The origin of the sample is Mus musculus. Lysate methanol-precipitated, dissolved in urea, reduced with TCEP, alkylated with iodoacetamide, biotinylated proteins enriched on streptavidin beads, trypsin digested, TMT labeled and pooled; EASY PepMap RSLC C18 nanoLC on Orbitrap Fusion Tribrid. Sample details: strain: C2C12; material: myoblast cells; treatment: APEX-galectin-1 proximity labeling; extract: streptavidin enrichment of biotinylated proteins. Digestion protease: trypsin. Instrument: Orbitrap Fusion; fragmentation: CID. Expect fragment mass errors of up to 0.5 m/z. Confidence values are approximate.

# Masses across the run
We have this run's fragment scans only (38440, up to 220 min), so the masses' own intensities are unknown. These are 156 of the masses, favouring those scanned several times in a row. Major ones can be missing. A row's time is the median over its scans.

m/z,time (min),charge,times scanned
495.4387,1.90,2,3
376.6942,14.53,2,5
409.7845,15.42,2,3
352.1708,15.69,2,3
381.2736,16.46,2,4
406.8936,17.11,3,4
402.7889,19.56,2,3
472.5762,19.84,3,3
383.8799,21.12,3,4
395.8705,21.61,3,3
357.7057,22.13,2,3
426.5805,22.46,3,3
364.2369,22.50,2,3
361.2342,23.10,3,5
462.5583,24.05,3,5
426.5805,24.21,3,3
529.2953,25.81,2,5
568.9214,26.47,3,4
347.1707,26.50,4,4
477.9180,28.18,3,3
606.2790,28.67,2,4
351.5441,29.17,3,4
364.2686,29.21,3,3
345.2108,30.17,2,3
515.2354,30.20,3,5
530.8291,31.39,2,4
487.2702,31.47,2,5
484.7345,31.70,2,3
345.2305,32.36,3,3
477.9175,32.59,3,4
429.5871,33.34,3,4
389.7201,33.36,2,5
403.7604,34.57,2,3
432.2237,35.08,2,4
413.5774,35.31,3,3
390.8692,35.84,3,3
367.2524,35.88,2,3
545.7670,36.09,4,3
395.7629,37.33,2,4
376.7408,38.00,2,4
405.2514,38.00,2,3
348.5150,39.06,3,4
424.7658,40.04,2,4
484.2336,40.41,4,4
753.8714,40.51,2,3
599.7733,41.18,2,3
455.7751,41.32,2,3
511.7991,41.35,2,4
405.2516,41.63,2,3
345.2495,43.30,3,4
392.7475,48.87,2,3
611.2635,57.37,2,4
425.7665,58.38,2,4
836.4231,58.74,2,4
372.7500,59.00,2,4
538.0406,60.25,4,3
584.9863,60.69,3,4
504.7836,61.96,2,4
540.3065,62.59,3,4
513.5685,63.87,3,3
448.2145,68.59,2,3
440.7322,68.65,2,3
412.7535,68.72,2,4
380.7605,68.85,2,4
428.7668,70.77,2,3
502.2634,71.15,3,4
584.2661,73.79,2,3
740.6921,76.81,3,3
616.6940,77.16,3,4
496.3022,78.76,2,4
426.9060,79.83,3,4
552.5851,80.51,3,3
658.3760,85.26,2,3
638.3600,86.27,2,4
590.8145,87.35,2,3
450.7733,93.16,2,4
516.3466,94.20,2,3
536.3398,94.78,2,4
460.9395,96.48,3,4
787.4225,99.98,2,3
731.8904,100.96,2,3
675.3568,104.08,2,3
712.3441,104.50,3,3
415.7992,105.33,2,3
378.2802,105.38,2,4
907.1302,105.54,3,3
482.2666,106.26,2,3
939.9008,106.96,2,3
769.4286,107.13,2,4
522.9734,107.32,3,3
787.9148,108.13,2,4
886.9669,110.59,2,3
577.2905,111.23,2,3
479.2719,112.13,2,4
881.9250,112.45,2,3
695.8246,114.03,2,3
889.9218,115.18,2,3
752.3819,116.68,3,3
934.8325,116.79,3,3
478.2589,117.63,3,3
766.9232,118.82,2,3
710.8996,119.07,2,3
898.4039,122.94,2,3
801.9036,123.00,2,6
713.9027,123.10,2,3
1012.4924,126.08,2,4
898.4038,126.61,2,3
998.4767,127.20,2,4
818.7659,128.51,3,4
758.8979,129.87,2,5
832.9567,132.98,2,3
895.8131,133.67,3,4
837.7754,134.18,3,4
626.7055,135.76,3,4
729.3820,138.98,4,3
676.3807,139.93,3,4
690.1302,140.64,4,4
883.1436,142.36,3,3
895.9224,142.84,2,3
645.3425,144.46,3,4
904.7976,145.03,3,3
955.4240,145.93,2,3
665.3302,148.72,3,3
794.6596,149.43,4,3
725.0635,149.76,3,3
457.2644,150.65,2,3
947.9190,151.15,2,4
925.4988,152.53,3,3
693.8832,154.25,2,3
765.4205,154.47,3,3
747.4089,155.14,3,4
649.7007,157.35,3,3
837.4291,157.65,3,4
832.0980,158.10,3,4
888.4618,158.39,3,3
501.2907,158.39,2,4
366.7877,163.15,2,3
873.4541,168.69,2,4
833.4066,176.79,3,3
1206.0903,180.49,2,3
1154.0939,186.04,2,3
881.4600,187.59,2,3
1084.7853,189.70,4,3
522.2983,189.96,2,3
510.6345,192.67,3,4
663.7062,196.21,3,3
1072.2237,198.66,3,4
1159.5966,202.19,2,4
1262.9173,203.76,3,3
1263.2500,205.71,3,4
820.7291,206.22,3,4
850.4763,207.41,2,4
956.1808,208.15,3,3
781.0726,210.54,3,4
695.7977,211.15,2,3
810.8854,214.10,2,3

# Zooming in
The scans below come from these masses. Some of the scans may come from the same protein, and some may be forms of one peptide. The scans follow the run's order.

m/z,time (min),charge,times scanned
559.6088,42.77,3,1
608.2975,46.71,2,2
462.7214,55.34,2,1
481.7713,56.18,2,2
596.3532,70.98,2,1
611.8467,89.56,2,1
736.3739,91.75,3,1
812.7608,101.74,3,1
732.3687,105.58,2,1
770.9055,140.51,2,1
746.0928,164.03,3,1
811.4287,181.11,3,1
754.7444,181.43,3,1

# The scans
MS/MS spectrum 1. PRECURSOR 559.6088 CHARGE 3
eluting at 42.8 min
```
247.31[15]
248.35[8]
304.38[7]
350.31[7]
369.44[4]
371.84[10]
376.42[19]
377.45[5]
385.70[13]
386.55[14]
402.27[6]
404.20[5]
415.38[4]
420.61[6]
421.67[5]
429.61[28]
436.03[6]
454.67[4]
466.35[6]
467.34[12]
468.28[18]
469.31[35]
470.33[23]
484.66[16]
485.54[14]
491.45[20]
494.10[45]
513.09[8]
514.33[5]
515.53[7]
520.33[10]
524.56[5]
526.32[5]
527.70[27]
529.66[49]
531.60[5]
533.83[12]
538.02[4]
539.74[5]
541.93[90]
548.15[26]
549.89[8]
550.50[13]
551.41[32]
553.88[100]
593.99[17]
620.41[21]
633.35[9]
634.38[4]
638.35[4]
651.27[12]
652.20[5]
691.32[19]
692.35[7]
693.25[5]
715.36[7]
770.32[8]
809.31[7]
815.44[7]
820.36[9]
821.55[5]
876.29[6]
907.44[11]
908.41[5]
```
Top hit: [TMT6plex]-GDSSGHSEAEDK[TMT6plex] - 0.99
Source protein: Cell adhesion molecule-related/down-regulated by oncogenes (Cdon, Q32MD9)
Identified fragments: 376.42 is y1+, 491.45 is y2+, 620.41 is y3+, 691.32 is y4+, 820.36 is y5+, 907.44 is y6+, 551.41 is y8++, 638.35 is y10++, 402.27 is b2+, 633.35 is b5+, 770.32 is b6+, 385.70 is b6++, 429.61 is b7++, 494.10 is b8++, 529.66 is b9++, 593.99 is b10++, 651.27 is b11++, 520.33 is b9-H2O++, 553.88 is precursor-H2O+++, 377.45 is y1+ isotope, 634.38 is b5+ isotope, 692.35 is y4+ isotope, 821.55 is y5+ isotope, 908.41 is y6+ isotope

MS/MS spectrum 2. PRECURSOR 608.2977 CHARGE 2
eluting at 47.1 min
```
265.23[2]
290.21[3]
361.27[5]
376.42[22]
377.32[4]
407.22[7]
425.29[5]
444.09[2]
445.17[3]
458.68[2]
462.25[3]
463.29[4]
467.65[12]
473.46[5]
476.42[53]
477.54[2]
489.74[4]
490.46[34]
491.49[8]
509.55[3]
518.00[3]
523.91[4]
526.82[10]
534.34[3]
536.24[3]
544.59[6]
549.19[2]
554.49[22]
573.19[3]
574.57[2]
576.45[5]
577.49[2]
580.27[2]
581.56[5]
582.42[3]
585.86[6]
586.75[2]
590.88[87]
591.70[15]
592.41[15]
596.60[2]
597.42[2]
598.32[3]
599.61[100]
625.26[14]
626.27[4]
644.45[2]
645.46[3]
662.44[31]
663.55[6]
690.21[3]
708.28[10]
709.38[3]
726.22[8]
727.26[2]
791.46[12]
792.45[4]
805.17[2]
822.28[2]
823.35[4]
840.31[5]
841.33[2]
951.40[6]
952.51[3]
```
Top hit: YTC[Carbamidomethyl]EATNK[TMT6plex] - 0.99
Source protein: Cell adhesion molecule-related/down-regulated by oncogenes (Cdon, Q32MD9)
Identified fragments: 376.42 is y1+, 490.46 is y2+, 662.44 is y4+, 791.46 is y5+, 476.42 is y6++, 526.82 is y7++, 265.23 is b2+, 425.29 is b3+, 554.49 is b4+, 625.26 is b5+, 726.22 is b6+, 840.31 is b7+, 644.45 is y4-H2O+, 645.46 is y4-NH3+, 407.22 is b3-H2O+, 536.24 is b4-H2O+, 708.28 is b6-H2O+, 822.28 is b7-H2O+, 823.35 is b7-NH3+, 599.61 is precursor-H2O++, 377.32 is y1+ isotope, 491.49 is y2+ isotope, 626.27 is b5+ isotope, 663.55 is y4+ isotope, 709.38 is b6-H2O+ isotope, 727.26 is b6+ isotope, 792.45 is y5+ isotope, 841.33 is b7+ isotope

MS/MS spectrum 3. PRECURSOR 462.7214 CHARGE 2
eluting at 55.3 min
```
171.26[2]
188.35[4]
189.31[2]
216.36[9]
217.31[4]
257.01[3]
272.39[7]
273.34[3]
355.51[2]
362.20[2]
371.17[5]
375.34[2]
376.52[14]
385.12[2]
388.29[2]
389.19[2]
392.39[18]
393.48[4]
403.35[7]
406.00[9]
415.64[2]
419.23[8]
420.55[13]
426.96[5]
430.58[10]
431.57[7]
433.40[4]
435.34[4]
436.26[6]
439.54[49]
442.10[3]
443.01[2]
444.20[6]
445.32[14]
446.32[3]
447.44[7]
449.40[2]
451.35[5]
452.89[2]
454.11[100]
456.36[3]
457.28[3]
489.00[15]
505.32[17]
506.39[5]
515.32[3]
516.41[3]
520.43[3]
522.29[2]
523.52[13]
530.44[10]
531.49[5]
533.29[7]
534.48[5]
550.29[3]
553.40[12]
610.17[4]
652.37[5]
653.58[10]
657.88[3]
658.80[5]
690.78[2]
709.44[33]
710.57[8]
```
Top hit: NTGFIGC[Carbamidomethyl]R - 0.95
Source protein: Cell adhesion molecule-related/down-regulated by oncogenes (Cdon, Q32MD9)
Identified fragments: 392.39 is y3+, 505.32 is y4+, 652.37 is y5+, 709.44 is y6+, 406.00 is y7++, 216.36 is b2+, 420.55 is b4+, 533.29 is b5+, 403.35 is b4-NH3+, 515.32 is b5-H2O+, 454.11 is precursor-H2O++, 393.48 is y3+ isotope, 506.39 is y4+ isotope, 710.57 is y6+ isotope

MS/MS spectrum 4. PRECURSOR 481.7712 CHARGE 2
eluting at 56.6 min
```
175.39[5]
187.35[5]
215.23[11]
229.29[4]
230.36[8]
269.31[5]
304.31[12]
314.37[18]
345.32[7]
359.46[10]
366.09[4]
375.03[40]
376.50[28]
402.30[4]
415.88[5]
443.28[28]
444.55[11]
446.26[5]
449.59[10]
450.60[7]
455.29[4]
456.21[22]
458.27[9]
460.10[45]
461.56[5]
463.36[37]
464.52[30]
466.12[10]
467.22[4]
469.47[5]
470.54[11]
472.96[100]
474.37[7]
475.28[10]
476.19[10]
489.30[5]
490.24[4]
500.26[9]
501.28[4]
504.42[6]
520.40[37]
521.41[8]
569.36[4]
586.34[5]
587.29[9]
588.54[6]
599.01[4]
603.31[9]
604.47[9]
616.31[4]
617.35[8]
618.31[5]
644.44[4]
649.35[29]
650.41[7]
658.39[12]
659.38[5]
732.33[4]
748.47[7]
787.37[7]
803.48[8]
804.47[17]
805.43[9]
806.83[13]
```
Top hit: DVVEGSK[TMT6plex] - 0.95
Source protein: Cell adhesion molecule-related/down-regulated by oncogenes (Cdon, Q32MD9)
Identified fragments: 376.50 is y1+, 463.36 is y2+, 520.40 is y3+, 649.35 is y4+, 748.47 is y5+, 375.03 is y5++, 215.23 is b2+, 314.37 is b3+, 443.28 is b4+, 500.26 is b5+, 587.29 is b6+, 446.26 is y2-NH3+, 569.36 is b6-H2O+, 472.96 is precursor-H2O++, 521.41 is y3+ isotope, 650.41 is y4+ isotope

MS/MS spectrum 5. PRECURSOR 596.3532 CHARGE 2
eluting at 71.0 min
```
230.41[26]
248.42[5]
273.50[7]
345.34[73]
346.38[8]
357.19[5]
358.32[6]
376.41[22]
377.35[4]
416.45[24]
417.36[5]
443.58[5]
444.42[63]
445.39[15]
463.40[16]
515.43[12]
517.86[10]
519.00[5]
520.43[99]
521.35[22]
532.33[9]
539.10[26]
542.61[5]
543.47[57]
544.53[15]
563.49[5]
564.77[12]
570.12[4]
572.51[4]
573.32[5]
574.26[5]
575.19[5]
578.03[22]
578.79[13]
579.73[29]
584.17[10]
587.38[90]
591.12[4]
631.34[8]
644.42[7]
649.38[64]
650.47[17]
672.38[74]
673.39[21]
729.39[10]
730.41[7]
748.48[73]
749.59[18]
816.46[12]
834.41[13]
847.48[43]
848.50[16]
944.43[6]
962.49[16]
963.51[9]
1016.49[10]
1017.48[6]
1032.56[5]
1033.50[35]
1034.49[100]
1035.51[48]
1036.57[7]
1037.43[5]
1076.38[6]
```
Compared with scan 4, this peptide measures about 229.16 Da heavier. Recurring here: that scan's y1+, y2+, y3+, y4+ and y5+. Shifted by that mass: that scan's b2+ to 444.42, b3+ to 543.47, b4+ to 672.38, b5+ to 729.39, b6+ to 816.46.
Top hit: [TMT6plex]-DVVEGSK[TMT6plex] - 0.99
Source protein: Cell adhesion molecule-related/down-regulated by oncogenes (Cdon, Q32MD9)
Identified fragments: 376.41 is y1+, 463.40 is y2+, 520.43 is y3+, 649.38 is y4+, 748.48 is y5+, 847.48 is y6+, 345.34 is b1+, 444.42 is b2+, 543.47 is b3+, 672.38 is b4+, 729.39 is b5+, 816.46 is b6+, 358.32 is y1-H2O+, 416.45 is a2+, 515.43 is a3+, 644.42 is a4+, 587.38 is precursor-H2O++, 377.35 is y1+ isotope, 445.39 is b2+ isotope, 521.35 is y3+ isotope, 544.53 is b3+ isotope, 650.47 is y4+ isotope, 673.39 is b4+ isotope, 749.59 is y5+ isotope, 848.50 is y6+ isotope

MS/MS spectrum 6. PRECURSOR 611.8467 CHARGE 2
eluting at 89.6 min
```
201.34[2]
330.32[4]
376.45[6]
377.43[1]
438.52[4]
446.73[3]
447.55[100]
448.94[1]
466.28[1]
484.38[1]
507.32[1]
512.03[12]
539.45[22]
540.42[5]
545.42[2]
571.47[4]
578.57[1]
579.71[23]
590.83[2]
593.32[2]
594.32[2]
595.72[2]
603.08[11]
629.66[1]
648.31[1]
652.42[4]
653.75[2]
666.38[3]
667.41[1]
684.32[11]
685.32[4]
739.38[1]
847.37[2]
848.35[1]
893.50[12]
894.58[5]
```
Top hit: SLEPGSIYK[TMT6plex] - 0.99
Source protein: Cell adhesion molecule-related/down-regulated by oncogenes (Cdon, Q32MD9)
Identified fragments: 376.45 is y1+, 539.45 is y2+, 652.42 is y3+, 893.50 is y6+, 447.55 is y6++, 512.03 is y7++, 330.32 is b3+, 571.47 is b6+, 684.32 is b7+, 847.37 is b8+, 438.52 is y6-H2O++, 666.38 is b7-H2O+, 603.08 is precursor-H2O++, 377.43 is y1+ isotope, 540.42 is y2+ isotope, 667.41 is b7-H2O+ isotope, 685.32 is b7+ isotope, 848.35 is b8+ isotope, 894.58 is y6+ isotope

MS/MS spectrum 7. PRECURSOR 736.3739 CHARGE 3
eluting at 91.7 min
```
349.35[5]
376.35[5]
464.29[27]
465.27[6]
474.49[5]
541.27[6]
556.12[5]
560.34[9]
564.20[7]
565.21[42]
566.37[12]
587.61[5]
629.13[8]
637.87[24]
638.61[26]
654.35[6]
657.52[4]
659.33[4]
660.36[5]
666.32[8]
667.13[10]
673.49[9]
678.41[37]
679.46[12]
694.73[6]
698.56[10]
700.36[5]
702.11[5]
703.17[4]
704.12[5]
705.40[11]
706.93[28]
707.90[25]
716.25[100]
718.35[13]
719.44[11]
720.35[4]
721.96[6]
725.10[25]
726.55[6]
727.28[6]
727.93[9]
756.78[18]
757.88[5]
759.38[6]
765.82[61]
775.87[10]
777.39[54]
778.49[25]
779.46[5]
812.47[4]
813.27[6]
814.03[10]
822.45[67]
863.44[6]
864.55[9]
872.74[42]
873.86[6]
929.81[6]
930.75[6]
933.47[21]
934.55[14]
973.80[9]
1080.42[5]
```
Top hit: RPVTAEASNSNFGVVLTDSSR - 0.99
Source protein: Cell adhesion molecule-related/down-regulated by oncogenes (Cdon, Q32MD9)
Identified fragments: 349.35 is y3+, 464.29 is y4+, 565.21 is y5+, 678.41 is y6+, 777.39 is y7+, 933.47 is y9+, 1080.42 is y10+, 698.56 is y13++, 654.35 is b6+, 812.47 is b8+, 637.87 is b12++, 666.32 is b13++, 716.25 is b14++, 765.82 is b15++, 872.74 is b17++, 973.80 is b19++, 660.36 is y6-H2O+, 759.38 is y7-H2O+, 706.93 is b14-H2O++, 465.27 is y4+ isotope, 566.37 is y5+ isotope, 679.46 is y6+ isotope, 778.49 is y7+ isotope, 934.55 is y9+ isotope

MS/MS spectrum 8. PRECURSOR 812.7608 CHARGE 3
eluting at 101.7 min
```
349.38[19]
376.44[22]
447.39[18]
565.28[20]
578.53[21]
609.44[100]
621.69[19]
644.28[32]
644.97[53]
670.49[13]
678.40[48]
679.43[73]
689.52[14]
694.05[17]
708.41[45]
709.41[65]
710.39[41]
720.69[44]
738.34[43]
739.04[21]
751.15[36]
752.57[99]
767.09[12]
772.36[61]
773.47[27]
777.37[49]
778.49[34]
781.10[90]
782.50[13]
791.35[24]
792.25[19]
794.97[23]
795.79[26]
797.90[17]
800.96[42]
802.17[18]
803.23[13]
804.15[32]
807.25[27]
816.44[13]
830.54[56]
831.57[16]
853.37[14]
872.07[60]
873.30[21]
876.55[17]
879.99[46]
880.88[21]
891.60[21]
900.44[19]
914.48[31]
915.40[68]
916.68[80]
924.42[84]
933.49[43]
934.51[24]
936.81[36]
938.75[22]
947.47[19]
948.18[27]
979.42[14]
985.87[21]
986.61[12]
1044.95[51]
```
Relative to scan 7, the neutral mass is about 229.16 Da heavier. Recurring here: scan 7's y5+, y6+, y7+ and y9+. Moved by the same mass, divided by the ion's charge: scan 7's b12++ to 752.57, b13++ to 781.10, b14++ to 830.54, b15++ to 879.99.
Top hit: [TMT6plex]-RPVTAEASNSNFGVVLTDSSR - 0.90
Source protein: Cell adhesion molecule-related/down-regulated by oncogenes (Cdon, Q32MD9)
Identified fragments: 565.28 is y5+, 678.40 is y6+, 777.37 is y7+, 876.55 is y8+, 933.49 is y9+, 578.53 is b9++, 621.69 is b10++, 752.57 is b12++, 781.10 is b13++, 830.54 is b14++, 879.99 is b15++, 936.81 is b16++, 1044.95 is b18++, 934.51 is y9+ isotope

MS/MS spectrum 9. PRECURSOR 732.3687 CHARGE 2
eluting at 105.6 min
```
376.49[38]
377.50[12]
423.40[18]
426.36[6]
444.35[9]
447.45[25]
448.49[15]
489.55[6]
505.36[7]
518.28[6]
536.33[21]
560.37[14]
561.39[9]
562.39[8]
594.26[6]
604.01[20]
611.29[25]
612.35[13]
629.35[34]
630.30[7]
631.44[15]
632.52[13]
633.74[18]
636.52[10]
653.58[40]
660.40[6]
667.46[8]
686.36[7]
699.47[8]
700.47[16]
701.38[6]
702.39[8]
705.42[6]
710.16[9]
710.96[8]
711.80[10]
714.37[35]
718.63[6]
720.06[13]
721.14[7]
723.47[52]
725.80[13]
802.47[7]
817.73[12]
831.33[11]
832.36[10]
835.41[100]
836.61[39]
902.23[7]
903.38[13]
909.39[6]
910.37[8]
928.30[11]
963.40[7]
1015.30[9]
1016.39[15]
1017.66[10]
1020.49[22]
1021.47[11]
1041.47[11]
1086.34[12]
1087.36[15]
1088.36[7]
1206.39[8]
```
Top hit: SAVGEGQPAMLTFR - 0.99
Source protein: Cell adhesion molecule-related/down-regulated by oncogenes (Cdon, Q32MD9)
Identified fragments: 536.33 is y4+, 667.46 is y5+, 835.41 is y7+, 963.40 is y8+, 1020.49 is y9+, 604.01 is y11++, 653.58 is y12++, 444.35 is b5+, 629.35 is b7+, 928.30 is b10+, 1041.47 is b11+, 518.28 is y4-H2O+, 611.29 is b7-H2O+, 910.37 is b10-H2O+, 723.47 is precursor-H2O++, 612.35 is b7-H2O+ isotope, 630.30 is b7+ isotope, 836.61 is y7+ isotope, 1021.47 is y9+ isotope

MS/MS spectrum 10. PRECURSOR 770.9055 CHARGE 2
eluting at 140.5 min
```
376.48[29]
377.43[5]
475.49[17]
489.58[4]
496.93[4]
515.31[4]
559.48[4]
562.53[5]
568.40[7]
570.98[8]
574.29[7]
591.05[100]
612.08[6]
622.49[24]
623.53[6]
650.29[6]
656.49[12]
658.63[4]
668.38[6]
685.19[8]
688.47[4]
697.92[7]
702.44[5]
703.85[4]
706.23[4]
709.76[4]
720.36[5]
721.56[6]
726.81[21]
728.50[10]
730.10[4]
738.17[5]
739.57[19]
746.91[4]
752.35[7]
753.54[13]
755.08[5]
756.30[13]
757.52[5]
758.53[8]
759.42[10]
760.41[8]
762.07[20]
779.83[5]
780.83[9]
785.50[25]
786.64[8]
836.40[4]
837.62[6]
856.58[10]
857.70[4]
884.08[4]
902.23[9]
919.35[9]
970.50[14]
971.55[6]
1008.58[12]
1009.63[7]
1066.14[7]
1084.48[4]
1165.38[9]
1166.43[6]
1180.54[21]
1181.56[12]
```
Top hit: DGGMPINAYFVK[TMT6plex] - 0.99
Source protein: Cell adhesion molecule-related/down-regulated by oncogenes (Cdon, Q32MD9)
Identified fragments: 376.48 is y1+, 475.49 is y2+, 622.49 is y3+, 785.50 is y4+, 856.58 is y5+, 970.50 is y6+, 1180.54 is y8+, 591.05 is y8++, 656.49 is y9++, 756.30 is b8+, 919.35 is b9+, 1165.38 is b11+, 668.38 is b7-NH3+, 902.23 is b9-NH3+, 762.07 is precursor-H2O++, 377.43 is y1+ isotope, 623.53 is y3+ isotope, 786.64 is y4+ isotope, 857.70 is y5+ isotope, 971.55 is y6+ isotope, 1166.43 is b11+ isotope, 1181.56 is y8+ isotope

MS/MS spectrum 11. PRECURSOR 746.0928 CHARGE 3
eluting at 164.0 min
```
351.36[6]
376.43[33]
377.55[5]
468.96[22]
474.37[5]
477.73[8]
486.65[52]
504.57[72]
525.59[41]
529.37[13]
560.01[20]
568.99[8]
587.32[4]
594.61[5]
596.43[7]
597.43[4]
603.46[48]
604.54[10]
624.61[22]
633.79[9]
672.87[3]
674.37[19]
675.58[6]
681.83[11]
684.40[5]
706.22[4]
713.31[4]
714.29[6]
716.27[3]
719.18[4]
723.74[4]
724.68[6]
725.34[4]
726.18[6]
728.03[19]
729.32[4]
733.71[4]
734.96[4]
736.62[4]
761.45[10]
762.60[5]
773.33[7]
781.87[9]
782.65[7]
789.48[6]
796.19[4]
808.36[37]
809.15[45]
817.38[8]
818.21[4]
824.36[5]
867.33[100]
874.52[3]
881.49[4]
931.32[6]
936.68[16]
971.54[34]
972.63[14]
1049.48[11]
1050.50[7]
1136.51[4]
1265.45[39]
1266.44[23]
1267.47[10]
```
Top hit: [TMT6plex]-DLAPYFISEPLSAVQK[TMT6plex] - 0.99
Source protein: Cell adhesion molecule-related/down-regulated by oncogenes (Cdon, Q32MD9)
Identified fragments: 376.43 is y1+, 504.57 is y2+, 603.46 is y3+, 674.37 is y4+, 761.45 is y5+, 874.52 is y6+, 971.54 is y7+, 486.65 is y7++, 594.61 is y9++, 724.68 is y11++, 529.37 is b3+, 789.48 is b5+, 936.68 is b6+, 468.96 is b6++, 1049.48 is b7+, 525.59 is b7++, 1136.51 is b8+, 568.99 is b8++, 1265.45 is b9+, 633.79 is b9++, 681.83 is b10++, 781.87 is b12++, 817.38 is b13++, 867.33 is b14++, 560.01 is b8-H2O++, 624.61 is b9-H2O++, 808.36 is b13-H2O++, 377.55 is y1+ isotope, 604.54 is y3+ isotope, 762.60 is y5+ isotope, 972.63 is y7+ isotope, 1050.50 is b7+ isotope, 1266.44 is b9+ isotope

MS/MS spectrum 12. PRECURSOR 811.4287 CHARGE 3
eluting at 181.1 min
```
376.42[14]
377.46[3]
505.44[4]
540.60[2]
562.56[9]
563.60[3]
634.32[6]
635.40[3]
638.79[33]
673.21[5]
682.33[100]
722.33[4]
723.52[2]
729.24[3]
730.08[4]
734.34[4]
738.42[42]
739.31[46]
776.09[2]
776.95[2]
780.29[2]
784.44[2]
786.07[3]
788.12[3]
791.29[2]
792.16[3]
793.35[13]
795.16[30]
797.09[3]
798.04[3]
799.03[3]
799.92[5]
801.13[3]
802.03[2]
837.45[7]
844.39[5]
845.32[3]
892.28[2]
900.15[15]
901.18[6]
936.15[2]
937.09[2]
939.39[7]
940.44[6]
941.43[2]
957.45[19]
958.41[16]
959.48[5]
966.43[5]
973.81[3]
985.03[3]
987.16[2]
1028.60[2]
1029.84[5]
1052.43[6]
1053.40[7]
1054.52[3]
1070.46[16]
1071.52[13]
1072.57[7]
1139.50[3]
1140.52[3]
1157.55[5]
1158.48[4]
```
Top hit: VFSWNPLILSPVLEDC[Carbamidomethyl]GEK[TMT6plex] - 0.99
Source protein: Cell adhesion molecule-related/down-regulated by oncogenes (Cdon, Q32MD9)
Identified fragments: 376.42 is y1+, 505.44 is y2+, 562.56 is y3+, 722.33 is y4+, 837.45 is y5+, 966.43 is y6+, 638.79 is y9++, 682.33 is y10++, 738.42 is y11++, 795.16 is y12++, 900.15 is y14++, 634.32 is b5+, 844.39 is b7+, 957.45 is b8+, 1070.46 is b9+, 1157.55 is b10+, 377.46 is y1+ isotope, 563.60 is y3+ isotope, 635.40 is b5+ isotope, 723.52 is y4+ isotope, 845.32 is b7+ isotope, 1071.52 is b9+ isotope, 1158.48 is b10+ isotope

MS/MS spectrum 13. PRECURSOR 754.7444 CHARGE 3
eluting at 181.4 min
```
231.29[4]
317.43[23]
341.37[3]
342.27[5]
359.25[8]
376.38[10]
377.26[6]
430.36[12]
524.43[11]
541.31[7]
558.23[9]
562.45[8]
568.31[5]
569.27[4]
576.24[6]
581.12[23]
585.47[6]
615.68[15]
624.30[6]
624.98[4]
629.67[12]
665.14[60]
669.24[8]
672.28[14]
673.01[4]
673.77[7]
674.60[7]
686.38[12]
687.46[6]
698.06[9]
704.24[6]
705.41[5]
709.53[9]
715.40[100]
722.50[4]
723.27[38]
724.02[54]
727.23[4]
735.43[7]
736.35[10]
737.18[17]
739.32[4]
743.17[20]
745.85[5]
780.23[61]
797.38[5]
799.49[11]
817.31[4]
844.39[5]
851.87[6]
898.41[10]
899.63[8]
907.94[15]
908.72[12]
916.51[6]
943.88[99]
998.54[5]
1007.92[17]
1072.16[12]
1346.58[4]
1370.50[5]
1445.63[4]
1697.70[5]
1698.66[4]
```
Top hit: [TMT6plex]-SPPGPPLDGLSVVLQQAQET - 0.90
Source protein: Cell adhesion molecule-related/down-regulated by oncogenes (Cdon, Q32MD9)
Identified fragments: 576.24 is y5+, 704.24 is y6+, 817.31 is y7+, 916.51 is y8+, 317.43 is b1+, 568.31 is b4+, 524.43 is b9++, 581.12 is b10++, 624.30 is b11++, 1346.58 is b12+, 1445.63 is b13+, 723.27 is b13++, 780.23 is b14++, 907.94 is b16++, 943.88 is b17++, 1007.92 is b18++, 1072.16 is b19++, 359.25 is y3-H2O+, 558.23 is y5-H2O+, 686.38 is y6-H2O+, 799.49 is y7-H2O+, 898.41 is y8-H2O+, 615.68 is b11-H2O++, 665.14 is b12-H2O++ or b5+, 687.46 is y6-H2O+ isotope

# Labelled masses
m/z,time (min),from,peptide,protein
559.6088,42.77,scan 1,[TMT6plex]-GDSSGHSEAEDK[TMT6plex],Cdon
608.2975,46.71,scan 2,YTC[Carbamidomethyl]EATNK[TMT6plex],Cdon
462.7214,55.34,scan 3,NTGFIGC[Carbamidomethyl]R,Cdon
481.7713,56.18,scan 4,DVVEGSK[TMT6plex],Cdon
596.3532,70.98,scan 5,[TMT6plex]-DVVEGSK[TMT6plex],Cdon
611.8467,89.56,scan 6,SLEPGSIYK[TMT6plex],Cdon
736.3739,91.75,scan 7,RPVTAEASNSNFGVVLTDSSR,Cdon
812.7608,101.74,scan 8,[TMT6plex]-RPVTAEASNSNFGVVLTDSSR,Cdon
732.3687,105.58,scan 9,SAVGEGQPAMLTFR,Cdon
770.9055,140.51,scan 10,DGGMPINAYFVK[TMT6plex],Cdon
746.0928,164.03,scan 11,[TMT6plex]-DLAPYFISEPLSAVQK[TMT6plex],Cdon
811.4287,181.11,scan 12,VFSWNPLILSPVLEDC[Carbamidomethyl]GEK[TMT6plex],Cdon
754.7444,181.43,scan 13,[TMT6plex]-SPPGPPLDGLSVVLQQAQET,Cdon

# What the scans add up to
- Scans 1, 2, 3, 4, 5, 6, 7, 8, 9, 10, 11, 12 and 13: 11 peptides of Cell adhesion molecule-related/down-regulated by oncogenes (Cdon, Q32MD9). These scans cover residues 25-40, 134-141, 497-504, 599-610, 655-668, 692-712, 780-788, 876-882, 1197-1227 and 1231-1250 of its 1250 residues.